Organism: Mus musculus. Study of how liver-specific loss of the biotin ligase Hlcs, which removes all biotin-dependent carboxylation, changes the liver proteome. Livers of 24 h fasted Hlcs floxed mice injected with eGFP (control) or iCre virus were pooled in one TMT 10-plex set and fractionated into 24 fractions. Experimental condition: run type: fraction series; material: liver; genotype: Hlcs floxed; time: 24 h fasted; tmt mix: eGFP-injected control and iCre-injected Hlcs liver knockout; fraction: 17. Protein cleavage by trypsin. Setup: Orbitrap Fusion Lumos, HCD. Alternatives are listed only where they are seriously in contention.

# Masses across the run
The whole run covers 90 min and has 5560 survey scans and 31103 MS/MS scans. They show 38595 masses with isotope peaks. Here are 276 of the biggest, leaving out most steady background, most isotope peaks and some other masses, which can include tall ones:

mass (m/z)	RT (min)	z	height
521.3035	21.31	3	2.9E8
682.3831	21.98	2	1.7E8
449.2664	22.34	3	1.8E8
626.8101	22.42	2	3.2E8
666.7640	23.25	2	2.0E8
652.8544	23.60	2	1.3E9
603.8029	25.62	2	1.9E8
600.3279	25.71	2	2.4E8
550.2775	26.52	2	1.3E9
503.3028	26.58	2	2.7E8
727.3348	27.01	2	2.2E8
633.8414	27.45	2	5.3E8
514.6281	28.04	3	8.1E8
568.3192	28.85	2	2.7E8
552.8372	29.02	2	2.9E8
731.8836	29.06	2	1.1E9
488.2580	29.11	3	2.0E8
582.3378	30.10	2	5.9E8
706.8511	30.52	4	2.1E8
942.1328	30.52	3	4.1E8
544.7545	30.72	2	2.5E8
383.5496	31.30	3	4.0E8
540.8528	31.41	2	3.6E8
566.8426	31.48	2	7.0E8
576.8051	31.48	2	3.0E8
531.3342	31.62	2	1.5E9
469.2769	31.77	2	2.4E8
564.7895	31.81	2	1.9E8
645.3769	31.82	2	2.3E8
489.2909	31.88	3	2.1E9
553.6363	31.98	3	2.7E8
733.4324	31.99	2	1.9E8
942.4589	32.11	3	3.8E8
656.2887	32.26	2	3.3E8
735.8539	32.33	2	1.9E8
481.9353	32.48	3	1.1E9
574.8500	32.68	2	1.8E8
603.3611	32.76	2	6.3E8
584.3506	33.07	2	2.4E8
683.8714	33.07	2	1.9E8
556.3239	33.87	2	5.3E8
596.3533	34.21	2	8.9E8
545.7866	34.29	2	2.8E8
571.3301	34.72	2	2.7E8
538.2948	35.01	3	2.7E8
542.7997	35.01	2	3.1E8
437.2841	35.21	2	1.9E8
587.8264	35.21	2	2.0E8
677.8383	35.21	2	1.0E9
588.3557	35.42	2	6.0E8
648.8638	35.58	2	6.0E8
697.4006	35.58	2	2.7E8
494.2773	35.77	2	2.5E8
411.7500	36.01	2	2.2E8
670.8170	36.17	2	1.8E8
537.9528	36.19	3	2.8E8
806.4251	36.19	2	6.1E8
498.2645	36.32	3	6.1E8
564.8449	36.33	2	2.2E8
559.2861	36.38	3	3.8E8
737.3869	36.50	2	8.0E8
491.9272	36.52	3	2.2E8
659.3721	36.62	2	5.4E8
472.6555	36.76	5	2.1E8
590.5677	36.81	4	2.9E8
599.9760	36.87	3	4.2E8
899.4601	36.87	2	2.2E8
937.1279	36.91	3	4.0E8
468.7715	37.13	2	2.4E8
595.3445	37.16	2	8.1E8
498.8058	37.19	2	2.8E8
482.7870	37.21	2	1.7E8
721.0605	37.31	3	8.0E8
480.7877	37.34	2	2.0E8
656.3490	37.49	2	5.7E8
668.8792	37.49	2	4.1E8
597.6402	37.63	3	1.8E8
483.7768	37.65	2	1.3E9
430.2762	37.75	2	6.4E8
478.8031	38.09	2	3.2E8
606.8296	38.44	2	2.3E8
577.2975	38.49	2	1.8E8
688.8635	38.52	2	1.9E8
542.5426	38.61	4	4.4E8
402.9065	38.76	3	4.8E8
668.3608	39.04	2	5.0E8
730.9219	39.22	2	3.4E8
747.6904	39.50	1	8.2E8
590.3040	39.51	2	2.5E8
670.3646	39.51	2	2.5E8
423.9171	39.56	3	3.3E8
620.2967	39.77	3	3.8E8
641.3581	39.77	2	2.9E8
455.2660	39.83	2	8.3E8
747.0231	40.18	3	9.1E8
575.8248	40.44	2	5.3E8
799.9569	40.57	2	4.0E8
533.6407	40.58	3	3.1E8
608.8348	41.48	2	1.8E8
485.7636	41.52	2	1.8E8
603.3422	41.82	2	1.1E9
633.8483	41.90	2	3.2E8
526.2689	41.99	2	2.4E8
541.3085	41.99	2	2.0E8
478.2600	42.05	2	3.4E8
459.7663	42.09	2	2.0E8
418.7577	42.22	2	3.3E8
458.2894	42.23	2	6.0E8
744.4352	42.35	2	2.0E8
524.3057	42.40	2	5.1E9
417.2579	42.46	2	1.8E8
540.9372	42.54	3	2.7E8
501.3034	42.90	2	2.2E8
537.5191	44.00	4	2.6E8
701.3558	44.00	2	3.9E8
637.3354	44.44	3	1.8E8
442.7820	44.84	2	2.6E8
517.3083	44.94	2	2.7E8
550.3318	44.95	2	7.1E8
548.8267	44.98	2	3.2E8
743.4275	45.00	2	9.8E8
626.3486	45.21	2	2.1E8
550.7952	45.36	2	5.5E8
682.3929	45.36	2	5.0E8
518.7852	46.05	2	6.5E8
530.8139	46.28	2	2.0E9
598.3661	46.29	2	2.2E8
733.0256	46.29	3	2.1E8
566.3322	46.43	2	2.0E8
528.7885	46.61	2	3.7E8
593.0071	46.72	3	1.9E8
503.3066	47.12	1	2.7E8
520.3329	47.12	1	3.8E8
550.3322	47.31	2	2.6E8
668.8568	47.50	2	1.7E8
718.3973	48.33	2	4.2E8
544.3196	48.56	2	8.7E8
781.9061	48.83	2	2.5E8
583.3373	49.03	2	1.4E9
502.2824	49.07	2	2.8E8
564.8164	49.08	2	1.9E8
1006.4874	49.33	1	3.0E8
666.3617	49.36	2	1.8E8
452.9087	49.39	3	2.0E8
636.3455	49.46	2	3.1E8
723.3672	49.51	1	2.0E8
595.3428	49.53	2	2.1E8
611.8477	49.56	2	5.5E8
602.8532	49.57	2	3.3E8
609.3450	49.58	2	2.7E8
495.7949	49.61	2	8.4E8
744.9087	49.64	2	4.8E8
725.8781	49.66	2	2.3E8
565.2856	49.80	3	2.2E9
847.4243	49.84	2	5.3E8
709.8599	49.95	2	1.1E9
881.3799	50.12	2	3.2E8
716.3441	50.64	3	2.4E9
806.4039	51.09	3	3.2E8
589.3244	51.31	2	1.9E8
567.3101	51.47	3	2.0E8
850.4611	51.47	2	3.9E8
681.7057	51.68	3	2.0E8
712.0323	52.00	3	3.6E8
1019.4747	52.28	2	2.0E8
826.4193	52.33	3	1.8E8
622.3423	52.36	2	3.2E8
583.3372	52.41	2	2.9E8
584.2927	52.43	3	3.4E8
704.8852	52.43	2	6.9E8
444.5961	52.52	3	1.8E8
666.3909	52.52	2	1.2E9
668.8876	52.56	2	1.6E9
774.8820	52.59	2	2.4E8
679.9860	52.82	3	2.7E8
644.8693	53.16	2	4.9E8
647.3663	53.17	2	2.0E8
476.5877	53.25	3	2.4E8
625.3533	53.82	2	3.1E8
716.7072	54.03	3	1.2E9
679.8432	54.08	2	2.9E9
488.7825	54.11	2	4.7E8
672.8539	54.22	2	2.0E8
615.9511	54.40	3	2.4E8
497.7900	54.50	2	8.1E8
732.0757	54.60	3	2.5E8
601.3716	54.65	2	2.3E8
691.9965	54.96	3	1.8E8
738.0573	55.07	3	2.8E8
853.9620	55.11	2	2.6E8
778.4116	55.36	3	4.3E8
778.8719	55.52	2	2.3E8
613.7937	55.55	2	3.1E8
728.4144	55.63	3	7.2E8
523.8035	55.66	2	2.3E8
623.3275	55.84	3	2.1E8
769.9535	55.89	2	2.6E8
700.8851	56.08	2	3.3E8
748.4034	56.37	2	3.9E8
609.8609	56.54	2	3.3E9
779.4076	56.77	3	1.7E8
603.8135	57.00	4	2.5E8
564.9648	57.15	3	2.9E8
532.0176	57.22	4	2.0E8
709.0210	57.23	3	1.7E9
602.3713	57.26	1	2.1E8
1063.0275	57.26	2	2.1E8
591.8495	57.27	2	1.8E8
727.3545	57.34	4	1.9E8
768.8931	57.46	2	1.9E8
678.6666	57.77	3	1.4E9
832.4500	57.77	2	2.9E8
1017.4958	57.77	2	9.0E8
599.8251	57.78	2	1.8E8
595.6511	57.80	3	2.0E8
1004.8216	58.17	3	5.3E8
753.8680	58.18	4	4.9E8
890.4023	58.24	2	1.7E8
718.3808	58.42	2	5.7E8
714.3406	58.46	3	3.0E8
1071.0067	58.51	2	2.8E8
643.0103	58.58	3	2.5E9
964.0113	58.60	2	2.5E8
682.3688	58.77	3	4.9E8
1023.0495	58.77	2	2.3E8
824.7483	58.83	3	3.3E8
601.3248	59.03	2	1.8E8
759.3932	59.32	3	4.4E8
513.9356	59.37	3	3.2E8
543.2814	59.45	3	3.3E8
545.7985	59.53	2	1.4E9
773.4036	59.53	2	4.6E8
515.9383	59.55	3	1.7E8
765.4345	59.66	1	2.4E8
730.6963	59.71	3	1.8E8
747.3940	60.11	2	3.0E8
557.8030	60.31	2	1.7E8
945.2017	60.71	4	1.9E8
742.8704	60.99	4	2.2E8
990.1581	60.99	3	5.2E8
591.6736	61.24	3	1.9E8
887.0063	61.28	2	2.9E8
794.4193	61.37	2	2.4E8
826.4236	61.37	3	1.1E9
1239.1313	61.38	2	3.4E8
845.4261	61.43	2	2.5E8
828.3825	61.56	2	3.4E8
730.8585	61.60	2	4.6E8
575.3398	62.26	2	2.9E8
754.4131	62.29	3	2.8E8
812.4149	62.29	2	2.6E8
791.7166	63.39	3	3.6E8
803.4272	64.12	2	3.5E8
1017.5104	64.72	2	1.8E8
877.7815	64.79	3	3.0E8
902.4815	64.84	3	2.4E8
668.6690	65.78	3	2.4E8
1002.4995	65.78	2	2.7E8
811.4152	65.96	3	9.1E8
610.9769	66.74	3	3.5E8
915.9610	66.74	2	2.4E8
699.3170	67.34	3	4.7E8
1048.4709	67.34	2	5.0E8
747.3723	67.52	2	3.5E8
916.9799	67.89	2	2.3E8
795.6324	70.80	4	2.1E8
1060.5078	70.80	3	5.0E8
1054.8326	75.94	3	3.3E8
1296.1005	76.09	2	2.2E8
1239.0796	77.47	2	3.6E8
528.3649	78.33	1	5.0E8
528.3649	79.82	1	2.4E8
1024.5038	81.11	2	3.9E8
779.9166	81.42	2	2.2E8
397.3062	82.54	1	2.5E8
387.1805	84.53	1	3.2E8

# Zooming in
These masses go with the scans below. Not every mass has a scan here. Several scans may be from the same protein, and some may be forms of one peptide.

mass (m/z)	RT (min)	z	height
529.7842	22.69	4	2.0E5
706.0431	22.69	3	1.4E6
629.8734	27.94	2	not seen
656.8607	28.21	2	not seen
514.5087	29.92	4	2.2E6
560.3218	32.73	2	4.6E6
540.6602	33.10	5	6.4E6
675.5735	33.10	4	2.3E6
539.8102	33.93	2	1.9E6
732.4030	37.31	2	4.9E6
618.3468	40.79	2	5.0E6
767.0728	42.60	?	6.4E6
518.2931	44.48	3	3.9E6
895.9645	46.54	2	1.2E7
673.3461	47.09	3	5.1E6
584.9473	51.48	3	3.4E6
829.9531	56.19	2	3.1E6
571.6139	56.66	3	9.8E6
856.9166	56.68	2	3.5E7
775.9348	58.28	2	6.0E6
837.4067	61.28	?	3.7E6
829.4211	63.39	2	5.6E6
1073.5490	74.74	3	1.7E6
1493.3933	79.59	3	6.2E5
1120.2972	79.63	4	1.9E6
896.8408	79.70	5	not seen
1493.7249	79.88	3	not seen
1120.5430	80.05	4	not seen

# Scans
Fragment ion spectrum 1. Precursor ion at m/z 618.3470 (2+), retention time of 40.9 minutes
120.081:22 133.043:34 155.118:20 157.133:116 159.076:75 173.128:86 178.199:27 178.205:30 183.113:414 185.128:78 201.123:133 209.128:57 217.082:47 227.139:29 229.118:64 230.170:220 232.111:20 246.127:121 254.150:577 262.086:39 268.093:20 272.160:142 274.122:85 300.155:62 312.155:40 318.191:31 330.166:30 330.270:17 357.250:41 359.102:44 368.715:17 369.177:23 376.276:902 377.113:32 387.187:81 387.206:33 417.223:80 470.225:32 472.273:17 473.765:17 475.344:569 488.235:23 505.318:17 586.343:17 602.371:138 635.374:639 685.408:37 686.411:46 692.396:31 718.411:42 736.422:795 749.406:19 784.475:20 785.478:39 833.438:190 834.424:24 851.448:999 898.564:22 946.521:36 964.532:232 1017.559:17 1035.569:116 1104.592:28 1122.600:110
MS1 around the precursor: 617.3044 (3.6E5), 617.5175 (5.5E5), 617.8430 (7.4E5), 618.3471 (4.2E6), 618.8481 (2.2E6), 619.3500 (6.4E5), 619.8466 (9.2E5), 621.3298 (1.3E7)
Suggested sequence: ISALDTC(cam)VK(tmt)
ID confidence: almost certain, 99%
Alternative assignments: none
Protein: Plasmalemma vesicle-associated protein (Plvap, Q91VC4)
Ion assignments:
376.276	y(1)
475.344	y(2)
635.374	y(3)
736.422	y(4)
368.715	y(4)(2+)
851.448	y(5)
964.532	y(6)
1035.569	y(7)
1122.600	y(8)
201.123	b(2)
272.160	b(3)
718.411	y(4)-H2O
833.438	y(5)-H2O
834.424	y(5)-NH3
417.223	y(5)-H2O(2+)
946.521	y(6)-H2O
473.765	y(6)-H2O(2+)
1017.559	y(7)-H2O
1104.592	y(8)-H2O
183.113	b(2)-H2O
254.150	b(3)-H2O
173.128	a(2)
157.133	internal AL-CO
159.076	internal SA
185.128	internal AL
217.082	internal DT
229.118	internal LD
262.086	internal TC(cam)
300.155	internal ALD
312.155	internal LDT-H2O
330.166	internal LDT
359.102	internal DTC(cam)-H2O
377.113	internal DTC(cam)
387.187	internal SALD
133.043	imm(C(cam))
230.170	tag ion

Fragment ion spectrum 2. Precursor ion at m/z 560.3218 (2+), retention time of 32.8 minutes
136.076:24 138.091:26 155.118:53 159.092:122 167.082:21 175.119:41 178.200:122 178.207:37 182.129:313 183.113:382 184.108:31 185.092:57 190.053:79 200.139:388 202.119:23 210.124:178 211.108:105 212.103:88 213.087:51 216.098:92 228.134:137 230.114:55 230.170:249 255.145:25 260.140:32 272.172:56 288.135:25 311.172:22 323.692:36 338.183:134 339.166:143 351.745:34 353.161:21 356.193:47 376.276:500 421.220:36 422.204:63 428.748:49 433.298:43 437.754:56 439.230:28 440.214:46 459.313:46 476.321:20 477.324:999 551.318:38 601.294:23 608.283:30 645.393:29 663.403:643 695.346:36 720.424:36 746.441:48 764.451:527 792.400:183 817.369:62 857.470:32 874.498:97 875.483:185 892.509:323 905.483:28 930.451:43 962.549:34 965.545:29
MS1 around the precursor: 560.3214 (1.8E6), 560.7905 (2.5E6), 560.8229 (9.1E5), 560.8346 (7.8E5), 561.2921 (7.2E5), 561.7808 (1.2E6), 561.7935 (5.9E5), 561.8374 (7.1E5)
Suggested sequence: QVQTWTK(tmt)
ID confidence: almost certain, 99%
Alternative assignments: none
Protein: Acyl-CoA dehydrogenase family member 10 (Acad10, Q8K370)
Ion assignments:
376.276	y(1)
477.324	y(2)
663.403	y(3)
764.451	y(4)
892.509	y(5)
228.134	b(2)
356.193	b(3)
459.313	y(2)-H2O
645.393	y(3)-H2O
746.441	y(4)-H2O
874.498	y(5)-H2O
875.483	y(5)-NH3
437.754	y(5)-H2O(2+)
210.124	b(2)-H2O
211.108	b(2)-NH3
338.183	b(3)-H2O
339.166	b(3)-NH3
439.230	b(4)-H2O
440.214	b(4)-NH3
200.139	a(2)
551.318	p-H2O(2+)
202.119	internal QT-CO
212.103	internal QT-H2O
230.114	internal QT
260.140	internal TW-CO
288.135	internal TW
159.092	imm(W)
230.170	tag ion

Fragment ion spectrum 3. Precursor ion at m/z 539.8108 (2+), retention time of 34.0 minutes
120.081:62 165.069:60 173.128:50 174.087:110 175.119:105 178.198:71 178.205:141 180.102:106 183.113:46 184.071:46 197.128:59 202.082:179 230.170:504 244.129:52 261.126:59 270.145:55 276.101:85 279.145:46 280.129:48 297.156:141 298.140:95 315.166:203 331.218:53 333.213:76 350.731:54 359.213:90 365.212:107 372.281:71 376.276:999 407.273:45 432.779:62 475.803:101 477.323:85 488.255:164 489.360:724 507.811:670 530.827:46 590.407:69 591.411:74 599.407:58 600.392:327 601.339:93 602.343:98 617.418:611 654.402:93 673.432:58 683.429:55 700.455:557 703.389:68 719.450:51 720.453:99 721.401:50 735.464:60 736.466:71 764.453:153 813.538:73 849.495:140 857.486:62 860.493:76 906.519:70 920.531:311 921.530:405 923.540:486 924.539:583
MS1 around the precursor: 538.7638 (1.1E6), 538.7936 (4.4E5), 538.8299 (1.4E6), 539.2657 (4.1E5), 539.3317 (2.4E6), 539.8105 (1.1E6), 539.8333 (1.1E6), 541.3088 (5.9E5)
Suggested sequence: NSLM(ox)QLK(tmt)
ID confidence: almost certain, 99%
Alternative assignments: none
Protein: Hydroxyproline dehydrogenase (Prodh2, Q8VCZ9)
Ion assignments:
376.276	y(1)
489.360	y(2)
617.418	y(3)
764.453	y(4)
202.082	b(2)
315.166	b(3)
599.407	y(3)-H2O
600.392	y(3)-NH3
700.455	y(4)-CH4SO
813.538	y(5)-CH4SO
184.071	b(2)-H2O
297.156	b(3)-H2O
298.140	b(3)-NH3
174.087	a(2)
507.811	p-CH4SO(2+)
230.170	tag ion

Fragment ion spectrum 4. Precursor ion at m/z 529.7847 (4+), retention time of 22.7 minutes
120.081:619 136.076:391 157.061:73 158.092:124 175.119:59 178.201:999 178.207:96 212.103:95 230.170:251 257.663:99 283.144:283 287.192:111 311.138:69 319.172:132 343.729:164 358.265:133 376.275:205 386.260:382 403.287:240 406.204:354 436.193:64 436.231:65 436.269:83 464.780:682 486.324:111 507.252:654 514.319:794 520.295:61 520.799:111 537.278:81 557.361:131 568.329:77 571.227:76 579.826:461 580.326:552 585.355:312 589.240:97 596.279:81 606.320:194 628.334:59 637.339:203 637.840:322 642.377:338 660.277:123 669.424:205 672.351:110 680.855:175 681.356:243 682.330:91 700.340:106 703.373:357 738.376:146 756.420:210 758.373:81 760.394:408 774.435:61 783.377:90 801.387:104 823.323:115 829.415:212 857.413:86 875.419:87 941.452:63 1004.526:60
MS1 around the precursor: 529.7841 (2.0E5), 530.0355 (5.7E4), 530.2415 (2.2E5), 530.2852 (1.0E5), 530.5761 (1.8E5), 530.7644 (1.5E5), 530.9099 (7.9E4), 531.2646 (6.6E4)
Suggested sequence: (tmt)-GVQAGNSDTEGGQPGRK(tmt)
ID confidence: almost certain, 99%
Alternative assignments: none
Protein: Apoptotic chromatin condensation inducer in the nucleus (Acin1, Q9JIX8)
Ion assignments:
376.275	y(1)
343.729	y(4)(2+)
436.269	y(6)(2+)
464.780	y(7)(2+)
579.826	y(9)(2+)
637.339	y(10)(2+)
680.855	y(11)(2+)
287.192	b(1)
386.260	b(2)
514.319	b(3)
585.355	b(4)
642.377	b(5)
756.420	b(6)
669.424	y(4)-NH3
520.295	y(8)-H2O(2+)
628.334	y(10)-H2O(2+)
568.329	b(4)-NH3
941.452	b(8)-NH3
358.265	a(2)
486.324	a(3)
557.361	a(4)
230.170	tag ion
580.326	y(9)(2+) M+1
681.356	y(11)(2+) M+1

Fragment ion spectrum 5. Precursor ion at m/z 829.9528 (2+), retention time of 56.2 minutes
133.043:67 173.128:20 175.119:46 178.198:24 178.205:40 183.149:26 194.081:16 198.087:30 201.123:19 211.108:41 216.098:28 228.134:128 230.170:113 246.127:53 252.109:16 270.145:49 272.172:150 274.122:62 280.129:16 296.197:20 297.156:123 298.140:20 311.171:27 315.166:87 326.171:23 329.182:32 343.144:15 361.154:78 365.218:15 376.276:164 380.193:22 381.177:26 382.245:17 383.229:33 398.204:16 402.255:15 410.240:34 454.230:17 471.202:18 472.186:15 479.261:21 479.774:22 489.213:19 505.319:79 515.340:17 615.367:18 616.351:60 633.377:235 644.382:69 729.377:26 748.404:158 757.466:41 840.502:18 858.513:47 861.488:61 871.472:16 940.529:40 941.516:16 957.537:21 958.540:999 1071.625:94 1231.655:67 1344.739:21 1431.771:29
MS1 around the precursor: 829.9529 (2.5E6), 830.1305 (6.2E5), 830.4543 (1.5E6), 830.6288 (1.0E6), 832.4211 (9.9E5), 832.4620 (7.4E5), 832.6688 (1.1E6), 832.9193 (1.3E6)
Suggested sequence: VQSLC(cam)IPLDQEK(tmt)
ID confidence: almost certain, 99%
Alternative assignments: none
Protein: Plasmalemma vesicle-associated protein (Plvap, Q91VC4)
Ion assignments:
376.276	y(1)
505.319	y(2)
633.377	y(3)
748.404	y(4)
861.488	y(5)
958.540	y(6)
479.774	y(6)(2+)
1071.625	y(7)
1231.655	y(8)
1344.739	y(9)
1431.771	y(10)
228.134	b(2)
315.166	b(3)
615.367	y(3)-H2O
616.351	y(3)-NH3
940.529	y(6)-H2O
941.516	y(6)-NH3
211.108	b(2)-NH3
297.156	b(3)-H2O
298.140	b(3)-NH3
410.240	b(4)-H2O
173.128	internal SL-CO
198.087	internal QS-H2O
201.123	internal SL
216.098	internal QS
246.127	internal LC(cam)-CO
274.122	internal LC(cam)
311.171	internal QSL-H2O
326.171	internal PLD
329.182	internal QSL
343.144	internal SLC(cam)-H2O
361.154	internal SLC(cam)
454.230	internal PLDQ
489.213	internal QSLC(cam)
133.043	imm(C(cam))
230.170	tag ion

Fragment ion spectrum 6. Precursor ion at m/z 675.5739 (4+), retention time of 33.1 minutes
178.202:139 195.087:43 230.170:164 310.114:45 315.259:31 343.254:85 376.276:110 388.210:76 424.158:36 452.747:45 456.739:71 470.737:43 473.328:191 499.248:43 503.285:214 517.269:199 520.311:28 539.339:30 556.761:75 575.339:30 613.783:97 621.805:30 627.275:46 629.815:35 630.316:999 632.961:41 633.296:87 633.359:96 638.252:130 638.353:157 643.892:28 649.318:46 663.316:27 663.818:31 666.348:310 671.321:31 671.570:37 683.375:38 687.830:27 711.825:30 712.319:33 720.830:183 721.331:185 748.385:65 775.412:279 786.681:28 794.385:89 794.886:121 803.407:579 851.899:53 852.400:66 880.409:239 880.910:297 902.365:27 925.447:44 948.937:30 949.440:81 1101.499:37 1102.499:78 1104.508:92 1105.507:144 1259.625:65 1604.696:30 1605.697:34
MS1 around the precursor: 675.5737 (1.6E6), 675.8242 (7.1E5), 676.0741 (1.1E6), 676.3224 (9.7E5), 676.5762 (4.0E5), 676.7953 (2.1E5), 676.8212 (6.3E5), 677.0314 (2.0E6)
Suggested sequence: (tmt)-IC(cam)YHHGDNVDPEERDC(cam)PK(tmt)
ID confidence: almost certain, 99%
Alternative assignments: none
Protein: Peroxisomal sarcosine oxidase (Pipox, Q9D826)
Ion assignments:
376.276	y(1)
473.328	y(2)
633.359	y(3)
748.385	y(4)
452.747	y(5)(2+)
517.269	y(6)(2+)
1259.625	y(8)
630.316	y(8)(2+)
687.830	y(9)(2+)
794.385	y(11)(2+)
851.899	y(12)(2+)
880.409	y(13)(2+)
948.937	y(14)(2+)
632.961	y(14)(3+)
343.254	b(1)
503.285	b(2)
666.348	b(3)
803.407	b(4)
470.737	b(5)(2+)
499.248	b(6)(2+)
556.761	b(7)(2+)
613.783	b(8)(2+)
663.316	b(9)(2+)
720.830	b(10)(2+)
621.805	y(8)-NH3(2+)
711.825	b(10)-H2O(2+)
712.319	b(10)-NH3(2+)
315.259	a(1)
638.353	a(3)
775.412	a(4)
671.321	p-NH3(4+)
195.087	internal HG
310.114	internal HGD
424.158	internal HGDN
627.275	internal PEERD
230.170	tag ion
633.296	y(14)(3+) M+1
663.818	b(9)(2+) M+1
671.570	p-NH3(4+) M+1
721.331	b(10)(2+) M+1
794.886	y(11)(2+) M+1
852.400	y(12)(2+) M+1
880.910	y(13)(2+) M+1

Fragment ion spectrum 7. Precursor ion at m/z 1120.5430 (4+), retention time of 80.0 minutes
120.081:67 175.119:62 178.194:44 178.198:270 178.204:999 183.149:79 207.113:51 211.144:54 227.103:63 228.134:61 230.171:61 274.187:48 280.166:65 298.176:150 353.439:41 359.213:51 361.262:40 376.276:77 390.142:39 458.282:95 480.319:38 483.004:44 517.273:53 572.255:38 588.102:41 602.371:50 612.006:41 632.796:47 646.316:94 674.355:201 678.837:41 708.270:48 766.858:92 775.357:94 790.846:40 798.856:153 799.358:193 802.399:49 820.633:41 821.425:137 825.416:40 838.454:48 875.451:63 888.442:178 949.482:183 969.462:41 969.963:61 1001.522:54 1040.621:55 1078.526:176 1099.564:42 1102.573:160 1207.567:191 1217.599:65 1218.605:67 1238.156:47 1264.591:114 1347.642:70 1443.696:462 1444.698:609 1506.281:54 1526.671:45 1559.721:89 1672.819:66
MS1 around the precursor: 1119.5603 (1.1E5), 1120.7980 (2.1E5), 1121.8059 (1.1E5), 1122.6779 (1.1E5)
Suggested sequence: (tmt)-EVSEFQEEGM(ox)NAIN(deam)LPLSPISFELDPEDTLLEENEVR
ID confidence: more likely than not, 65%
Alternative assignments: (tmt)-EVSEFQEEGM(ox)N(deam)AINLPLSPISFELDPEDTLLEENEVR (less likely, 25%)
Protein: Alpha-parvin (Parva, Q9EPC1)
Ion assignments under the best match:
175.119	y(1)
274.187	y(2)
517.273	y(4)
646.316	y(5)
775.357	y(6)
888.442	y(7)
1001.522	y(8)
1102.573	y(9)
1217.599	y(10)
1443.696	y(12)
359.213	b(1)
458.282	b(2)
674.355	b(4)
821.425	b(5)
949.482	b(6)
1078.526	b(7)
1207.567	b(8)
1264.591	b(9)
280.166	internal PLS-H2O
298.176	internal PLS
390.142	internal GM(ox)NA
120.081	imm(F)
230.171	tag ion
1218.605	y(10) M+1
1444.698	y(12) M+1

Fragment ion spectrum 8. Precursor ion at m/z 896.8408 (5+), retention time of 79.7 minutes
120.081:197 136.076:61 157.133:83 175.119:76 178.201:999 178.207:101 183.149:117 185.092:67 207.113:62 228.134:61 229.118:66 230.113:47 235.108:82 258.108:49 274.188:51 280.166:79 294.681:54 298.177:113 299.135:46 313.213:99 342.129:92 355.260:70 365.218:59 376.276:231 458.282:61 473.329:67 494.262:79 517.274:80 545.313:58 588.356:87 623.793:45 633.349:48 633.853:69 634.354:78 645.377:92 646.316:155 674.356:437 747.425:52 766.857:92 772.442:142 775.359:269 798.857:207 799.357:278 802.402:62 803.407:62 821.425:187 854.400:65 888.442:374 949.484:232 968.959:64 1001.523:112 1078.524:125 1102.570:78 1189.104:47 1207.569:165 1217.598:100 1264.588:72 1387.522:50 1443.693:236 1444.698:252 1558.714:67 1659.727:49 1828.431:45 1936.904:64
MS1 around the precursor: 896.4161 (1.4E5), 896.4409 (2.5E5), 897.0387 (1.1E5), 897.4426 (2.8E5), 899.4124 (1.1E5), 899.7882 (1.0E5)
Suggested sequence: (tmt)-EVSEFQEEGM(ox)NAINLPLSPISFELDPEDTLLEENEVR with an M+2 precursor
ID confidence: almost certain, 99%
Alternative assignments: none
Protein: Alpha-parvin (Parva, Q9EPC1)
Ion assignments:
175.119	y(1)
274.188	y(2)
517.274	y(4)
646.316	y(5)
775.359	y(6)
888.442	y(7)
1001.523	y(8)
1102.570	y(9)
1217.598	y(10)
1443.693	y(12)
1558.714	y(13)
458.282	b(2)
545.313	b(3)
674.356	b(4)
821.425	b(5)
949.484	b(6)
1078.524	b(7)
1207.569	b(8)
1264.588	b(9)
1936.904	b(15)
803.407	b(5)-H2O
185.092	internal SP
207.113	internal SF-CO
228.134	internal IN
229.118	internal LD
230.113	internal QE-CO
235.108	internal SF
258.108	internal QE
280.166	internal PLS-H2O
298.177	internal PLS
342.129	internal DPE
120.081	imm(F)
1444.698	y(12) M+1

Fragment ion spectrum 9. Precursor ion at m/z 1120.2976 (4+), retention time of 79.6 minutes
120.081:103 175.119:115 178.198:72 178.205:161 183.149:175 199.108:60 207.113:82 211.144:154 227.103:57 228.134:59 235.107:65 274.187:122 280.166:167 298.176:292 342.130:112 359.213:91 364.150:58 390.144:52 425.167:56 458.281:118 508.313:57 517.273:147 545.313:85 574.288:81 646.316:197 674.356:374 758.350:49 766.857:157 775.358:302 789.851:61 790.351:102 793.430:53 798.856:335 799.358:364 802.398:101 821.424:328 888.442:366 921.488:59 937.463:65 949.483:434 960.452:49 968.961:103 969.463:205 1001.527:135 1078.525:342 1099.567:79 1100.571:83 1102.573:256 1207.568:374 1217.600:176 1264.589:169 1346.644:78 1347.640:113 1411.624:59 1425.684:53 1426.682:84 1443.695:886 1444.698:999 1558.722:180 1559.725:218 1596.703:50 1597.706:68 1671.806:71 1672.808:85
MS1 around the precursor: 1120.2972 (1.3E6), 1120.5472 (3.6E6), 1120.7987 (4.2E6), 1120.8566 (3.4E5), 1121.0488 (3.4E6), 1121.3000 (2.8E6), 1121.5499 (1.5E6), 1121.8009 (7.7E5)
Suggested sequence: (tmt)-EVSEFQEEGM(ox)NAINLPLSPISFELDPEDTLLEENEVR
ID confidence: almost certain, 99%
Alternative assignments: none
Protein: Alpha-parvin (Parva, Q9EPC1)
Ion assignments:
175.119	y(1)
274.187	y(2)
517.273	y(4)
646.316	y(5)
775.358	y(6)
888.442	y(7)
1001.527	y(8)
1102.573	y(9)
1217.600	y(10)
1346.644	y(11)
1443.695	y(12)
1558.722	y(13)
1671.806	y(14)
359.213	b(1)
458.281	b(2)
545.313	b(3)
674.356	b(4)
821.424	b(5)
949.483	b(6)
1078.525	b(7)
1207.568	b(8)
1264.589	b(9)
1411.624	b(10)
1596.703	b(12)
1425.684	y(12)-H2O
1426.682	y(12)-NH3
793.430	a(5)
921.488	a(6)
183.149	internal LP-CO
199.108	internal PE-CO
207.113	internal SF-CO
211.144	internal LP
227.103	internal PE
228.134	internal IN
235.107	internal SF
280.166	internal PLS-H2O
298.176	internal PLS
342.130	internal DPE
364.150	internal SEF
390.144	internal GM(ox)NA
508.313	internal PLSPI
574.288	internal PISFE
120.081	imm(F)
1347.640	y(11) M+1
1444.698	y(12) M+1
1559.725	y(13) M+1
1597.706	b(12) M+1
1672.808	y(14) M+1

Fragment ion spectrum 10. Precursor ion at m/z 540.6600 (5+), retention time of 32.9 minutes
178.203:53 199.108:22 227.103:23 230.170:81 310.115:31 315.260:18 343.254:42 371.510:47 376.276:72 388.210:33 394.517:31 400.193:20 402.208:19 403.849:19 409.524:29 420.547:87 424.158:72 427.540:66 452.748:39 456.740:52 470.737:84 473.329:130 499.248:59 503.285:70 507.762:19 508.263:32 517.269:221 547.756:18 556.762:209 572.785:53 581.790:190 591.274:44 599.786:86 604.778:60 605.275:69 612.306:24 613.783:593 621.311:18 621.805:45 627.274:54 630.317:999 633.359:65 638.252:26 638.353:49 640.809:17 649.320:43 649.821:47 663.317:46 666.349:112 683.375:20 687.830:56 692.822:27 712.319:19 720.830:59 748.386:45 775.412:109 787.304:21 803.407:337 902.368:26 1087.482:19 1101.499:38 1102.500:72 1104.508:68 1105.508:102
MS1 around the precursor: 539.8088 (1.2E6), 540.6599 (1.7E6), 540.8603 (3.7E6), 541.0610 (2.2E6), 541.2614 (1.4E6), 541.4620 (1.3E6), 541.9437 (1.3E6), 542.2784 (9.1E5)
Same neutral mass as scan 6, in a different charge state and at about the same time. The peaks in common include that scan's y(1), y(2), y(3), y(4), y(5)(2+), y(6)(2+), y(8)(2+) and y(9)(2+).
Suggested sequence: (tmt)-IC(cam)YHHGDNVDPEERDC(cam)PK(tmt)
ID confidence: almost certain, 99%
Alternative assignments: none
Protein: Peroxisomal sarcosine oxidase (Pipox, Q9D826)
Ion assignments:
376.276	y(1)
473.329	y(2)
633.359	y(3)
748.386	y(4)
452.748	y(5)(2+)
517.269	y(6)(2+)
581.790	y(7)(2+)
630.317	y(8)(2+)
420.547	y(8)(3+)
687.830	y(9)(2+)
343.254	b(1)
503.285	b(2)
666.349	b(3)
803.407	b(4)
402.208	b(4)(2+)
470.737	b(5)(2+)
499.248	b(6)(2+)
556.762	b(7)(2+)
371.510	b(7)(3+)
613.783	b(8)(2+)
409.524	b(8)(3+)
663.317	b(9)(2+)
720.830	b(10)(2+)
508.263	y(6)-H2O(2+)
572.785	y(7)-H2O(2+)
621.311	y(8)-H2O(2+)
621.805	y(8)-NH3(2+)
547.756	b(7)-H2O(2+)
604.778	b(8)-H2O(2+)
605.275	b(8)-NH3(2+)
712.319	b(10)-NH3(2+)
315.260	a(1)
638.353	a(3)
775.412	a(4)
199.108	internal PE-CO
227.103	internal PE
310.115	internal HGD
424.158	internal HGDN
627.274	internal PEERD
787.304	internal PEERDC(cam)
230.170	tag ion

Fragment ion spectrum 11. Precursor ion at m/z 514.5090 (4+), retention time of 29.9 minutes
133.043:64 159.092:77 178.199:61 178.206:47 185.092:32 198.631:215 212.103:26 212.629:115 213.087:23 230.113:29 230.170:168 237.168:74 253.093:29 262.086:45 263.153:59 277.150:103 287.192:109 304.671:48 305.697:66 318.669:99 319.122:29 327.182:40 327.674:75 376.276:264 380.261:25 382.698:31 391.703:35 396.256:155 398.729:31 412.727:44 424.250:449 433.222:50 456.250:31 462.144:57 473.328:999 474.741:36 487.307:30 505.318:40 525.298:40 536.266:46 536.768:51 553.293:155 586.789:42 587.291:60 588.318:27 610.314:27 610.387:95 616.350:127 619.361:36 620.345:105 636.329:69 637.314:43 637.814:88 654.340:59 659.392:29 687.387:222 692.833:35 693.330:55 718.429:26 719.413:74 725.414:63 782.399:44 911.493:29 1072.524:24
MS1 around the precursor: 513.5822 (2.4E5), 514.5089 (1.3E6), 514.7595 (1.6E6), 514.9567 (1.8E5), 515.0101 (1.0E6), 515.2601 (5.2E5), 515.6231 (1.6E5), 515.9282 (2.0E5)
Suggested sequence: (tmt)-GHETQTTC(cam)WDHPK(tmt)
ID confidence: almost certain, 99%
Alternative assignments: none
Protein: Dystrophin Dp71b (Dmd, A0A023ZT56)
Ion assignments:
376.276	y(1)
473.328	y(2)
237.168	y(2)(2+)
610.387	y(3)
305.697	y(3)(2+)
725.414	y(4)
911.493	y(5)
456.250	y(5)(2+)
536.266	y(6)(2+)
586.789	y(7)(2+)
637.314	y(8)(2+)
287.192	b(1)
424.250	b(2)
212.629	b(2)(2+)
553.293	b(3)
277.150	b(3)(2+)
654.340	b(4)
327.674	b(4)(2+)
782.399	b(5)
391.703	b(5)(2+)
692.833	y(9)-NH3(2+)
636.329	b(4)-H2O
318.669	b(4)-H2O(2+)
382.698	b(5)-H2O(2+)
433.222	b(6)-H2O(2+)
396.256	a(2)
525.298	a(3)
212.103	internal TQ-H2O
230.113	internal TQ
253.093	internal DH
262.086	internal TC(cam)
462.144	internal C(cam)WD
133.043	imm(C(cam))
159.092	imm(W)
230.170	tag ion
536.768	y(6)(2+) M+1
587.291	y(7)(2+) M+1
693.330	y(9)-NH3(2+) M+1

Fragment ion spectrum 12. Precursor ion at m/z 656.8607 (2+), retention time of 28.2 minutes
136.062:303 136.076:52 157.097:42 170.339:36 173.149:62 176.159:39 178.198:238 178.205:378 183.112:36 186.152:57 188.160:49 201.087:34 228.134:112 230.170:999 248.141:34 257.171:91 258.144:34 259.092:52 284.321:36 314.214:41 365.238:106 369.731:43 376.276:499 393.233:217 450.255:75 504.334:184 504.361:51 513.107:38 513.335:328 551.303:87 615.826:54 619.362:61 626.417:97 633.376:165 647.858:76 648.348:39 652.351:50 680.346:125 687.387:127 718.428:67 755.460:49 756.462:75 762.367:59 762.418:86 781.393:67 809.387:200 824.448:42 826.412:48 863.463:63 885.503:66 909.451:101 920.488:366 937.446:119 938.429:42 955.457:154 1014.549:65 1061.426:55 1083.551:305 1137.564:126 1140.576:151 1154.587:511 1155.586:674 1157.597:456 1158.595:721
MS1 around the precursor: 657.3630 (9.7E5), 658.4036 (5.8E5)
Suggested sequence: (tmt)-YGTEEQK(tmt)
ID confidence: almost certain, 99%
Alternative assignments: none
Protein: Acyl-CoA dehydrogenase family member 10 (Acad10, Q8K370)
Ion assignments:
376.276	y(1)
504.334	y(2)
633.376	y(3)
762.418	y(4)
863.463	y(5)
920.488	y(6)
393.233	b(1)
450.255	b(2)
551.303	b(3)
680.346	b(4)
809.387	b(5)
937.446	b(6)
365.238	a(1)
652.351	a(4)
781.393	a(5)
909.451	a(6)
647.858	p-H2O(2+)
648.348	p-NH3(2+)
136.076	imm(Y)
230.170	tag ion

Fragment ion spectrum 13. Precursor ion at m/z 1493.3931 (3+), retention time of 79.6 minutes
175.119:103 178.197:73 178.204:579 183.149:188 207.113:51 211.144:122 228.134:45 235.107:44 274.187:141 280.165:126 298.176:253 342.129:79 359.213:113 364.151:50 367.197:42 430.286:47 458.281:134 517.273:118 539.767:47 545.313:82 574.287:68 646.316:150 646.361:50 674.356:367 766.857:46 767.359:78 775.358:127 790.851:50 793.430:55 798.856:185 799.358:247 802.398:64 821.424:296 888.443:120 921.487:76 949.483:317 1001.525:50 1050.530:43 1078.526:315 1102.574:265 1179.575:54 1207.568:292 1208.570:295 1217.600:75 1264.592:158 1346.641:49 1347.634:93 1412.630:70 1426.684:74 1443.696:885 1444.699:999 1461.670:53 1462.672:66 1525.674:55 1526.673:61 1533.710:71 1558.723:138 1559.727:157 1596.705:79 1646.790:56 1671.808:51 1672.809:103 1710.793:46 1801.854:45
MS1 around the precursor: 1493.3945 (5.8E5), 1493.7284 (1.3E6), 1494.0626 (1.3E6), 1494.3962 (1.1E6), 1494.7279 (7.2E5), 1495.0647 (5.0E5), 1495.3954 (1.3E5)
The same neutral mass as scan 9, at another charge and at about the same time. The peaks in common include scan 9's y(7), y(8), y(9), y(10), y(11), y(12), y(13) and y(14).
Suggested sequence: (tmt)-EVSEFQEEGM(ox)NAINLPLSPISFELDPEDTLLEENEVR
ID confidence: almost certain, 99%
Alternative assignments: none
Protein: Alpha-parvin (Parva, Q9EPC1)
Ion assignments:
175.119	y(1)
274.187	y(2)
517.273	y(4)
646.316	y(5)
775.358	y(6)
888.443	y(7)
1001.525	y(8)
1102.574	y(9)
1217.600	y(10)
1346.641	y(11)
1443.696	y(12)
1558.723	y(13)
1671.808	y(14)
359.213	b(1)
458.281	b(2)
545.313	b(3)
674.356	b(4)
821.424	b(5)
949.483	b(6)
1078.526	b(7)
1207.568	b(8)
1264.592	b(9)
1525.674	b(11)
1596.705	b(12)
1347.634	b(10)-CH4SO
1461.670	b(11)-CH4SO
430.286	a(2)
646.361	a(4)
793.430	a(5)
921.487	a(6)
1050.530	a(7)
1179.575	a(8)
183.149	internal LP-CO
207.113	internal SF-CO
211.144	internal LP
228.134	internal IN
235.107	internal SF
280.165	internal PLS-H2O
298.176	internal PLS
342.129	internal DPE
364.151	internal SEF
574.287	internal PISFE
1208.570	b(8) M+1
1444.699	y(12) M+1
1462.672	b(11)-CH4SO M+1
1526.673	b(11) M+1
1559.727	y(13) M+1
1672.809	y(14) M+1

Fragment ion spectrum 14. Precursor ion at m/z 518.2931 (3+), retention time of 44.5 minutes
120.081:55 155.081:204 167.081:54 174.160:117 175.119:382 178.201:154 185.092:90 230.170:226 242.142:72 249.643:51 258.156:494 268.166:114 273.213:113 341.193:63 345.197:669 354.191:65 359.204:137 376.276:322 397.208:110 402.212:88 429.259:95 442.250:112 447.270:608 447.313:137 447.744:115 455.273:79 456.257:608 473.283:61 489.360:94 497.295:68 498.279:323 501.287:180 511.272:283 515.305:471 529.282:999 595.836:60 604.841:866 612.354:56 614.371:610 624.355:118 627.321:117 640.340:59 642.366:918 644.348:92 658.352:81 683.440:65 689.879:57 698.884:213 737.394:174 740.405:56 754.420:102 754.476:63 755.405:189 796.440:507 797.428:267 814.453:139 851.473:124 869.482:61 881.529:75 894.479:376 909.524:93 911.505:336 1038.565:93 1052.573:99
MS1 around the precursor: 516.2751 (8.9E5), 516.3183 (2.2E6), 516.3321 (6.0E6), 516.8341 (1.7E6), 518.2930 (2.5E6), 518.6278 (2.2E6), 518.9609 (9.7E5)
Suggested sequence: (tmt)-DPSLPGLEPSRR
ID confidence: almost certain, 99%
Alternative assignments: none
Protein: Acyl-CoA dehydrogenase family member 10 (Acad10, Q8K370)
Ion assignments:
175.119	y(1)
515.305	y(4)
258.156	y(4)(2+)
644.348	y(5)
814.453	y(7)
911.505	y(8)
456.257	y(8)(2+)
604.841	y(11)(2+)
345.197	b(1)
442.250	b(2)
529.282	b(3)
642.366	b(4)
796.440	b(6)
909.524	b(7)
1038.565	b(8)
689.879	b(11)(2+)
497.295	y(4)-H2O
498.279	y(4)-NH3
249.643	y(4)-NH3(2+)
627.321	y(5)-NH3
740.405	y(6)-NH3
797.428	y(7)-NH3
894.479	y(8)-NH3
447.744	y(8)-NH3(2+)
595.836	y(11)-H2O(2+)
511.272	b(3)-H2O
624.355	b(4)-H2O
501.287	a(3)
614.371	a(4)
881.529	a(7)
155.081	internal PG
167.081	internal PS-H2O
185.092	internal PS
268.166	internal LPG
341.193	internal PSR
397.208	internal PGLE
230.170	tag ion

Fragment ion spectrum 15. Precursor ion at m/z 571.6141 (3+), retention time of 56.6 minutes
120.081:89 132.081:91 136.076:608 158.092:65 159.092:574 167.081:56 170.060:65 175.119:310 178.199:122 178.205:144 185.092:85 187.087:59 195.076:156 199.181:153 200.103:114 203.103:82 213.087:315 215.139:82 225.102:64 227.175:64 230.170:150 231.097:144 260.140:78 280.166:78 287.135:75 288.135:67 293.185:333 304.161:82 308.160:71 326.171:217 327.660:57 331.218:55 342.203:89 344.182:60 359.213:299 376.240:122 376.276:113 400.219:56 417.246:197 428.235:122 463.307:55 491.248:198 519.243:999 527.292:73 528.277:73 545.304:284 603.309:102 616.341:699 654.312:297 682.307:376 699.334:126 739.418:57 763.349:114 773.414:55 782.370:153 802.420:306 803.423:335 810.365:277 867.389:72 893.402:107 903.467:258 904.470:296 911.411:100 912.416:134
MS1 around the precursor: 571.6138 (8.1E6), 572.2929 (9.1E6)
Suggested sequence: (tmt)-EC(cam)YQTWAQLER
ID confidence: almost certain, 99%
Alternative assignments: none
Protein: Peroxisomal sarcosine oxidase (Pipox, Q9D826)
Ion assignments:
175.119	y(1)
304.161	y(2)
417.246	y(3)
545.304	y(4)
616.341	y(5)
802.420	y(6)
903.467	y(7)
359.213	b(1)
519.243	b(2)
682.307	b(3)
810.365	b(4)
911.411	b(5)
158.092	y(1)-NH3
287.135	y(2)-NH3
400.219	y(3)-NH3
527.292	y(4)-H2O
528.277	y(4)-NH3
893.402	b(5)-H2O
331.218	a(1)
491.248	a(2)
654.312	a(3)
782.370	a(4)
200.103	internal AQ
260.140	internal TW-CO
288.135	internal TW
136.076	imm(Y)
159.092	imm(W)
230.170	tag ion
904.470	y(7) M+1

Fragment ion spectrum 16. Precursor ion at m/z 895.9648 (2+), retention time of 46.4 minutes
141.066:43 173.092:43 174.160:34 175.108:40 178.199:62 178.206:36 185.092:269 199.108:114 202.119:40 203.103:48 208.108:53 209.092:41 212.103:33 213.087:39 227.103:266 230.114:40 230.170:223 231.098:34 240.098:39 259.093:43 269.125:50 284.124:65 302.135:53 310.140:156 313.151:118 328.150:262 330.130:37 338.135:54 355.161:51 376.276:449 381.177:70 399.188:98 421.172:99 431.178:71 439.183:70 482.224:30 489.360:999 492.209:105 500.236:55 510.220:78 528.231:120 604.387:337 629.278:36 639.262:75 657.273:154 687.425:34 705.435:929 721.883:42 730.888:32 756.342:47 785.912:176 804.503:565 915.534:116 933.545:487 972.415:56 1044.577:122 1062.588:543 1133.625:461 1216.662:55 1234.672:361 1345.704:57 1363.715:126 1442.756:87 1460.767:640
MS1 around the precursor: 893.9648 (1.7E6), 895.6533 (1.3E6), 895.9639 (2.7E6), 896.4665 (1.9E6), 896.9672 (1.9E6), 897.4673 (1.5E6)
Suggested sequence: TTQPETAEEVTDLK(tmt)
ID confidence: almost certain, 99%
Alternative assignments: none
Protein: Shootin-1 (Shtn1, Q8K2Q9)
Ion assignments:
376.276	y(1)
489.360	y(2)
604.387	y(3)
705.435	y(4)
804.503	y(5)
933.545	y(6)
1062.588	y(7)
1133.625	y(8)
1234.672	y(9)
1363.715	y(10)
1460.767	y(11)
730.888	y(11)(2+)
203.103	b(2)
687.425	y(4)-H2O
915.534	y(6)-H2O
1044.577	y(7)-H2O
1216.662	y(9)-H2O
1345.704	y(10)-H2O
1442.756	y(11)-H2O
721.883	y(11)-H2O(2+)
785.912	y(12)-H2O(2+)
185.092	b(2)-H2O
313.151	b(3)-H2O
175.108	a(2)
173.092	internal TA
199.108	internal PE-CO
202.119	internal TQ-CO
209.092	internal PE-H2O
212.103	internal TQ-H2O
213.087	internal ET-H2O
227.103	internal PE
230.114	internal TQ
231.098	internal ET
259.093	internal EE
284.124	internal ETA-H2O
302.135	internal ETA
310.140	internal PET-H2O
328.150	internal PET
330.130	internal AEE
355.161	internal QPE
399.188	internal PETA
431.178	internal ETAE
528.231	internal PETAE
657.273	internal PETAEE
230.170	tag ion

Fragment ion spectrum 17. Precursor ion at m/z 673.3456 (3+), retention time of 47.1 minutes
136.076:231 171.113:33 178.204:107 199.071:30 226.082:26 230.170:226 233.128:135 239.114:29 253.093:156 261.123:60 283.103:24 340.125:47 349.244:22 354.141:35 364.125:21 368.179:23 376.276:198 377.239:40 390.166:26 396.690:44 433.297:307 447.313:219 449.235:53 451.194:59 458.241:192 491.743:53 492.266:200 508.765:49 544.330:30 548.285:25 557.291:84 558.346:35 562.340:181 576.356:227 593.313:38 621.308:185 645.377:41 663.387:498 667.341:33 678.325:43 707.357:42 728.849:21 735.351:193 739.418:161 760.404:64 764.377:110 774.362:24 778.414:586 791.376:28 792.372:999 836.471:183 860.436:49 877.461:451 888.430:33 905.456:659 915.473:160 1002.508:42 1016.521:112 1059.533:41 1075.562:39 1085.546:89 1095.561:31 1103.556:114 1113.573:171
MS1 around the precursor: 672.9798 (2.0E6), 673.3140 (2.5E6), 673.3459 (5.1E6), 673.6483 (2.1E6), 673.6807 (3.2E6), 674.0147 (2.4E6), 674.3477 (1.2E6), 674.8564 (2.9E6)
Suggested sequence: (tmt)-FDENGLPTHDTEGK(tmt)
ID confidence: almost certain, 99%
Alternative assignments: none
Protein: Cysteine--tRNA ligase, cytoplasmic (Cars1, Q9ER72)
Ion assignments:
376.276	y(1)
433.297	y(2)
562.340	y(3)
663.387	y(4)
778.414	y(5)
915.473	y(6)
458.241	y(6)(2+)
1016.521	y(7)
508.765	y(7)(2+)
1113.573	y(8)
557.291	y(8)(2+)
377.239	b(1)
492.266	b(2)
621.308	b(3)
735.351	b(4)
792.372	b(5)
905.456	b(6)
1002.508	b(7)
1103.556	b(8)
678.325	b(10)(2+)
728.849	b(11)(2+)
544.330	y(3)-H2O
645.377	y(4)-H2O
760.404	y(5)-H2O
449.235	y(6)-H2O(2+)
1095.561	y(8)-H2O
548.285	y(8)-H2O(2+)
774.362	b(5)-H2O
888.430	b(6)-NH3
1085.546	b(8)-H2O
349.244	a(1)
593.313	a(3)
707.357	a(4)
764.377	a(5)
877.461	a(6)
1075.562	a(8)
667.341	p-H2O(3+)
171.113	internal GL
239.114	internal TH
253.093	internal HD
354.141	internal THD
451.194	internal PTHD
230.170	tag ion

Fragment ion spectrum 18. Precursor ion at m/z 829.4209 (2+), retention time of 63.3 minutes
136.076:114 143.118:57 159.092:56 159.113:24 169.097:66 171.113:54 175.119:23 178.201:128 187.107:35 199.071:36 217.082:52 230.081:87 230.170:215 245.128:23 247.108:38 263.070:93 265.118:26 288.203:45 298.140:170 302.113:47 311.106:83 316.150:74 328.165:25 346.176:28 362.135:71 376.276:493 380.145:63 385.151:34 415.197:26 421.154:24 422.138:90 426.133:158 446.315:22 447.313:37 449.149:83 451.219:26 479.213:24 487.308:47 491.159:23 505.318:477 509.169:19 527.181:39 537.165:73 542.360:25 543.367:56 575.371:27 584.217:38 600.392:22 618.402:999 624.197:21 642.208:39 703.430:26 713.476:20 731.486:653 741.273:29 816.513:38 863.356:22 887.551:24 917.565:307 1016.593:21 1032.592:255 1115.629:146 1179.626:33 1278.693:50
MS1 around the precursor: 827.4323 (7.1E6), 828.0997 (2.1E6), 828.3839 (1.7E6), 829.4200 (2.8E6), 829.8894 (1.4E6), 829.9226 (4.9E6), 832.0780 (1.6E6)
Suggested sequence: VSEYM(ox)DWILEK(tmt)
ID confidence: almost certain, 99%
Alternative assignments: none
Protein: Plasma kallikrein (Klkb1, P26262)
Ion assignments:
376.276	y(1)
505.318	y(2)
618.402	y(3)
731.486	y(4)
917.565	y(5)
1032.592	y(6)
1179.626	y(7)
187.107	b(2)
316.150	b(3)
479.213	b(4)
741.273	b(6)
487.308	y(2)-H2O
600.392	y(3)-H2O
713.476	y(4)-H2O
1115.629	y(7)-CH4SO
1278.693	y(8)-CH4SO
169.097	b(2)-H2O
298.140	b(3)-H2O
863.356	b(7)-CH4SO
159.113	a(2)
451.219	a(4)
199.071	internal SE-H2O
217.082	internal SE
263.070	internal M(ox)D
302.113	internal DW
311.106	internal YM(ox)
362.135	internal SEY-H2O
380.145	internal SEY
415.197	internal DWI
426.133	internal YM(ox)D
449.149	internal M(ox)DW
527.181	internal SEYM(ox)
136.076	imm(Y)
159.092	imm(W)
230.170	tag ion

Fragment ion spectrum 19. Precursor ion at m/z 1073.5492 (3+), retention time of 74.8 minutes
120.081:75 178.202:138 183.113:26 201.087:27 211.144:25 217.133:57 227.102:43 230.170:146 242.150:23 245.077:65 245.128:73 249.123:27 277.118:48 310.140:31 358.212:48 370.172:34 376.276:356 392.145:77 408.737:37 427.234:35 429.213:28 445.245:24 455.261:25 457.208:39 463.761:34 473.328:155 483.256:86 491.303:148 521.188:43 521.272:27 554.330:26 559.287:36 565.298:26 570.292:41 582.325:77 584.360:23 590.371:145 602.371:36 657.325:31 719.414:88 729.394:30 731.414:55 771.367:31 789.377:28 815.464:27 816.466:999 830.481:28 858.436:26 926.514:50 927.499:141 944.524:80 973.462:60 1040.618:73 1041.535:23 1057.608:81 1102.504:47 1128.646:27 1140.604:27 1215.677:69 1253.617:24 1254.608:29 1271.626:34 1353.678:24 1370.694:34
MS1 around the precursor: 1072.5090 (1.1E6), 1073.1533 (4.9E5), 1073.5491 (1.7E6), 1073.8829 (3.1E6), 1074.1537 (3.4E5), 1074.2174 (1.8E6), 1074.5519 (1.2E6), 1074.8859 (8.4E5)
Suggested sequence: ETPFLSNPGTNLVFEDEISALQPEVDK(tmt)
ID confidence: almost certain, 99%
Alternative assignments: none
Protein: 5'-nucleotidase (Nt5e, Q61503)
Ion assignments:
376.276	y(1)
491.303	y(2)
590.371	y(3)
719.414	y(4)
816.466	y(5)
408.737	y(5)(2+)
944.524	y(6)
1057.608	y(7)
1128.646	y(8)
1215.677	y(9)
789.377	b(7)
1271.626	b(12)
1370.694	b(13)
926.514	y(6)-H2O
927.499	y(6)-NH3
463.761	y(6)-H2O(2+)
310.140	b(3)-H2O
457.208	b(4)-H2O
570.292	b(5)-H2O
657.325	b(6)-H2O
771.367	b(7)-H2O
1253.617	b(12)-H2O
1254.608	b(12)-NH3
1353.678	b(13)-NH3
217.133	internal PF-CO
227.102	internal PE
242.150	internal LQ
245.077	internal ED
245.128	internal PF
249.123	internal FE-CO
277.118	internal FE
358.212	internal PFL
370.172	internal NPGT
392.145	internal FED
445.245	internal PFLS
483.256	internal PGTNL
521.188	internal FEDE
559.287	internal PFLSN
582.325	internal PGTNLV
120.081	imm(F)
230.170	tag ion

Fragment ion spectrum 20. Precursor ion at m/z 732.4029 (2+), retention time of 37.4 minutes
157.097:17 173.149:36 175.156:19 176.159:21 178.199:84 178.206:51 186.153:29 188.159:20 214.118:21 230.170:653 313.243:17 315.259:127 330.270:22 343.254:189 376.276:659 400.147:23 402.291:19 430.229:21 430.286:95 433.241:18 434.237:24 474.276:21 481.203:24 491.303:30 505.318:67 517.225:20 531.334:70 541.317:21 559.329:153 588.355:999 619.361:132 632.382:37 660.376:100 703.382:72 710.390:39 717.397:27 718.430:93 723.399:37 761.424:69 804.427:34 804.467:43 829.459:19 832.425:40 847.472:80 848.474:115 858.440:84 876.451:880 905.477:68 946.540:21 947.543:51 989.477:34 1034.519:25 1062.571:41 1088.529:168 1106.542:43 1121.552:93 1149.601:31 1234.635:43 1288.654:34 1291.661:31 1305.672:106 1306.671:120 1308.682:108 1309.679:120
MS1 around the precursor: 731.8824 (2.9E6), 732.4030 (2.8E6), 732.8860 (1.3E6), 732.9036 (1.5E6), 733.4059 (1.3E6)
Suggested sequence: (tmt)-LSETTDPDK(tmt)
ID confidence: almost certain, 99%
Alternative assignments: none
Protein: Cysteine--tRNA ligase, cytoplasmic (Cars1, Q9ER72)
Ion assignments:
376.276	y(1)
491.303	y(2)
588.355	y(3)
703.382	y(4)
804.427	y(5)
905.477	y(6)
1034.519	y(7)
1121.552	y(8)
343.254	b(1)
430.286	b(2)
559.329	b(3)
660.376	b(4)
761.424	b(5)
876.451	b(6)
1088.529	b(8)
474.276	y(2)-NH3
541.317	b(3)-H2O
858.440	b(6)-H2O
315.259	a(1)
402.291	a(2)
531.334	a(3)
632.382	a(4)
723.399	p-H2O(2+)
230.170	tag ion

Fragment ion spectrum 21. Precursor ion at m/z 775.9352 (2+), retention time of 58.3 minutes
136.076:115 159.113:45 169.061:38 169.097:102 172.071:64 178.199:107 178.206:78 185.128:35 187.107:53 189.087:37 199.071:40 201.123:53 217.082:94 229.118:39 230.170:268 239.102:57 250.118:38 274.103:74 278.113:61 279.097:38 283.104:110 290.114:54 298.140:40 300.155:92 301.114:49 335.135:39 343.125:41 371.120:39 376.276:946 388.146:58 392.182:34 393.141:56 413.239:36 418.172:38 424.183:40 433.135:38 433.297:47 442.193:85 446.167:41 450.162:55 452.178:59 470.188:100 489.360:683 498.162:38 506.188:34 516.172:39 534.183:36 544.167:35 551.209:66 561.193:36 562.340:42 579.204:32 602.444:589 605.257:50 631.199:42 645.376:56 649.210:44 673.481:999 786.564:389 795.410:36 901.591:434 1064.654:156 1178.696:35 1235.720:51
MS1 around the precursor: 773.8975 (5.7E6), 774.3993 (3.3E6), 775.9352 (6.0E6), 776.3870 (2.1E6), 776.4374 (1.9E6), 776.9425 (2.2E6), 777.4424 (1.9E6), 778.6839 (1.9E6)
Suggested sequence: VSEGNYDIALIK(tmt)
ID confidence: almost certain, 99%
Alternative assignments: none
Protein: Plasma kallikrein (Klkb1, P26262)
Ion assignments:
376.276	y(1)
489.360	y(2)
602.444	y(3)
673.481	y(4)
786.564	y(5)
901.591	y(6)
1064.654	y(7)
1178.696	y(8)
1235.720	y(9)
187.107	b(2)
169.097	b(2)-H2O
298.140	b(3)-H2O
470.188	b(5)-NH3
159.113	a(2)
172.071	internal GN
185.128	internal IA
189.087	internal SE-CO
199.071	internal SE-H2O
201.123	internal DI-CO
217.082	internal SE
229.118	internal DI
250.118	internal NY-CO
274.103	internal SEG
278.113	internal NY
279.097	internal YD
283.104	internal EGN-H2O
300.155	internal DIA
301.114	internal EGN
335.135	internal GNY
388.146	internal SEGN
392.182	internal YDI
393.141	internal NYD
413.239	internal DIAL
450.162	internal GNYD
136.076	imm(Y)
230.170	tag ion

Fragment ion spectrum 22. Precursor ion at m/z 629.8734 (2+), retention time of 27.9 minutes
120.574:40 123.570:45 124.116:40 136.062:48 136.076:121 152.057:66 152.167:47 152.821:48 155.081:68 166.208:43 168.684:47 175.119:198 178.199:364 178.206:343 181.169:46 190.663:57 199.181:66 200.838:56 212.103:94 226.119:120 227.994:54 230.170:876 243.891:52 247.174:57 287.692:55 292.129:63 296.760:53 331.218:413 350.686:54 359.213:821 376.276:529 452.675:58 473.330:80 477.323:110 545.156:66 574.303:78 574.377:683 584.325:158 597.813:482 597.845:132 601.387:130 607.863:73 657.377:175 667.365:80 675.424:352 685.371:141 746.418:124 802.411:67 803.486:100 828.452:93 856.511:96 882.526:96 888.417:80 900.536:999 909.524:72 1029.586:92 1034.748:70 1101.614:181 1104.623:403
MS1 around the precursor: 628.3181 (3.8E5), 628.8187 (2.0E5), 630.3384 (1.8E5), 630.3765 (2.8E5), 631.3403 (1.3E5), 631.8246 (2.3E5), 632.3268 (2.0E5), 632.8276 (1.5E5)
Suggested sequence: (tmt)-EPQTPTK(tmt)
ID confidence: almost certain, 99%
Alternative assignments: none
Protein: Nuclear pore complex protein Nup88 (Nup88, Q8CEC0)
Ion assignments:
376.276	y(1)
477.323	y(2)
574.377	y(3)
675.424	y(4)
803.486	y(5)
900.536	y(6)
359.213	b(1)
584.325	b(3)
685.371	b(4)
882.526	y(6)-H2O
667.365	b(4)-H2O
331.218	a(1)
657.377	a(4)
226.119	internal PQ
230.170	tag ion

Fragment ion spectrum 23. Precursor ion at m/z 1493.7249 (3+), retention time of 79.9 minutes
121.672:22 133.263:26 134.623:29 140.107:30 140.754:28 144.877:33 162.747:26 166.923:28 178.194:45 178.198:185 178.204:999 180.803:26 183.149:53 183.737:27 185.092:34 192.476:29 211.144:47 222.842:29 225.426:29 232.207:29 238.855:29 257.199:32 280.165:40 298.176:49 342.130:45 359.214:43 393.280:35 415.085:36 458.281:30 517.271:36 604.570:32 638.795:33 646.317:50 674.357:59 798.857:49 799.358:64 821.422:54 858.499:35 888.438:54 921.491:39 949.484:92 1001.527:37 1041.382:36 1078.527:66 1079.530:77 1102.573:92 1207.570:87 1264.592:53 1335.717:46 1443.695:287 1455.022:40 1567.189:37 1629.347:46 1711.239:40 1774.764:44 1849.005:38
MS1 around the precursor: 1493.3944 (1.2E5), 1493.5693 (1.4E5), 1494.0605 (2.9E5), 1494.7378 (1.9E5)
Suggested sequence: (tmt)-EVSEFQEEGM(ox)NAINLPLSPISFELDPEDTLLEENEVR with an M+1 precursor
ID confidence: about even, 60%
Alternative assignments: (tmt)-EVSEFQEEGM(ox)NAIN(deam)LPLSPISFELDPEDTLLEENEVR (less likely, 25%)
A deamidated peptide is hard to tell from a heavier isotope of the unmodified one.
Protein: Alpha-parvin (Parva, Q9EPC1)
Ion assignments under the best match:
517.271	y(4)
646.317	y(5)
888.438	y(7)
1001.527	y(8)
1102.573	y(9)
1443.695	y(12)
359.214	b(1)
458.281	b(2)
674.357	b(4)
821.422	b(5)
949.484	b(6)
1078.527	b(7)
1207.570	b(8)
1264.592	b(9)
921.491	a(6)
280.165	internal PLS-H2O
298.176	internal PLS
342.130	internal DPE
1079.530	b(7) M+1

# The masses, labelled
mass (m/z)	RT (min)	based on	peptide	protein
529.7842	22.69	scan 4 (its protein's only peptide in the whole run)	(tmt)-GVQAGNSDTEGGQPGRK(tmt)	Acin1 (rests on one peptide)
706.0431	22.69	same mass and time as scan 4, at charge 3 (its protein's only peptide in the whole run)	(tmt)-GVQAGNSDTEGGQPGRK(tmt)	Acin1 (rests on one peptide)
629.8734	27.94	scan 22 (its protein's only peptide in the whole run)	(tmt)-EPQTPTK(tmt)	Nup88 (rests on one peptide)
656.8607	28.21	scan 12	(tmt)-YGTEEQK(tmt)	Acad10
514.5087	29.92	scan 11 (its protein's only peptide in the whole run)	(tmt)-GHETQTTC(cam)WDHPK(tmt)	Dmd (rests on one peptide)
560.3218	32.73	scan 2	QVQTWTK(tmt)	Acad10
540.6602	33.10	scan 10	(tmt)-IC(cam)YHHGDNVDPEERDC(cam)PK(tmt)	Pipox
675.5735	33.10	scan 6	(tmt)-IC(cam)YHHGDNVDPEERDC(cam)PK(tmt)	Pipox
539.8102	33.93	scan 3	NSLM(ox)QLK(tmt)	Prodh2
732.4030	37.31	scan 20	(tmt)-LSETTDPDK(tmt)	Cars1
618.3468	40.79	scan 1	ISALDTC(cam)VK(tmt)	Plvap
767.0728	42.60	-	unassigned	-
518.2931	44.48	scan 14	(tmt)-DPSLPGLEPSRR	Acad10
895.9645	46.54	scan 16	TTQPETAEEVTDLK(tmt)	Shtn1
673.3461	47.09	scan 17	(tmt)-FDENGLPTHDTEGK(tmt)	Cars1
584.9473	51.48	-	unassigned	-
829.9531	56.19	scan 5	VQSLC(cam)IPLDQEK(tmt)	Plvap
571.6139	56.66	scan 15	(tmt)-EC(cam)YQTWAQLER	Pipox
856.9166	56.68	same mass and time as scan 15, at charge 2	(tmt)-EC(cam)YQTWAQLER	Pipox
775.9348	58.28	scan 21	VSEGNYDIALIK(tmt)	Klkb1
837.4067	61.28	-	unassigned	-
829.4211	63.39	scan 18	VSEYM(ox)DWILEK(tmt)	Klkb1
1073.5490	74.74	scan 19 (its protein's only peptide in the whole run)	ETPFLSNPGTNLVFEDEISALQPEVDK(tmt)	Nt5e (rests on one peptide)
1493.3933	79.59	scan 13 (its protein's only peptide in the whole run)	(tmt)-EVSEFQEEGM(ox)NAINLPLSPISFELDPEDTLLEENEVR	Parva (rests on one peptide)
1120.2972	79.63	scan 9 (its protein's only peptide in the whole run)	(tmt)-EVSEFQEEGM(ox)NAINLPLSPISFELDPEDTLLEENEVR	Parva (rests on one peptide)
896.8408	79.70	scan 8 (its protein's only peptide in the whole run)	(tmt)-EVSEFQEEGM(ox)NAINLPLSPISFELDPEDTLLEENEVR with an M+2 precursor	Parva (rests on one peptide)
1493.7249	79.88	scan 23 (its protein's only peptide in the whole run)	(tmt)-EVSEFQEEGM(ox)NAINLPLSPISFELDPEDTLLEENEVR with an M+1 precursor (uncertain)	Parva (rests on one peptide)
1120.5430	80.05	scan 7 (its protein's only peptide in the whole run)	(tmt)-EVSEFQEEGM(ox)NAIN(deam)LPLSPISFELDPEDTLLEENEVR (uncertain)	Parva (rests on one peptide)

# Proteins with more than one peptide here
- Scans 1 and 5: 2 peptides of Plasmalemma vesicle-associated protein (Plvap, Q91VC4). These scans cover residues 220-231 and 380-388 of its 438 residues.
- Scans 2, 12 and 14: 3 peptides of Acyl-CoA dehydrogenase family member 10 (Acad10, Q8K370). These scans cover residues 373-384, 421-427 and 770-776 of its 1069 residues.
- Scans 6, 10 and 15: 2 peptides of Peroxisomal sarcosine oxidase (Pipox, Q9D826). These scans cover residues 70-80 and 270-287 of its 390 residues.
- Scans 17 and 20: 2 peptides of Cysteine--tRNA ligase, cytoplasmic (Cars1, Q9ER72). These scans cover residues 223-231 and 784-797 of its 831 residues.
- Scans 18 and 21: 2 peptides of Plasma kallikrein (Klkb1, P26262). These scans cover residues 477-488 and 614-624 of its 638 residues.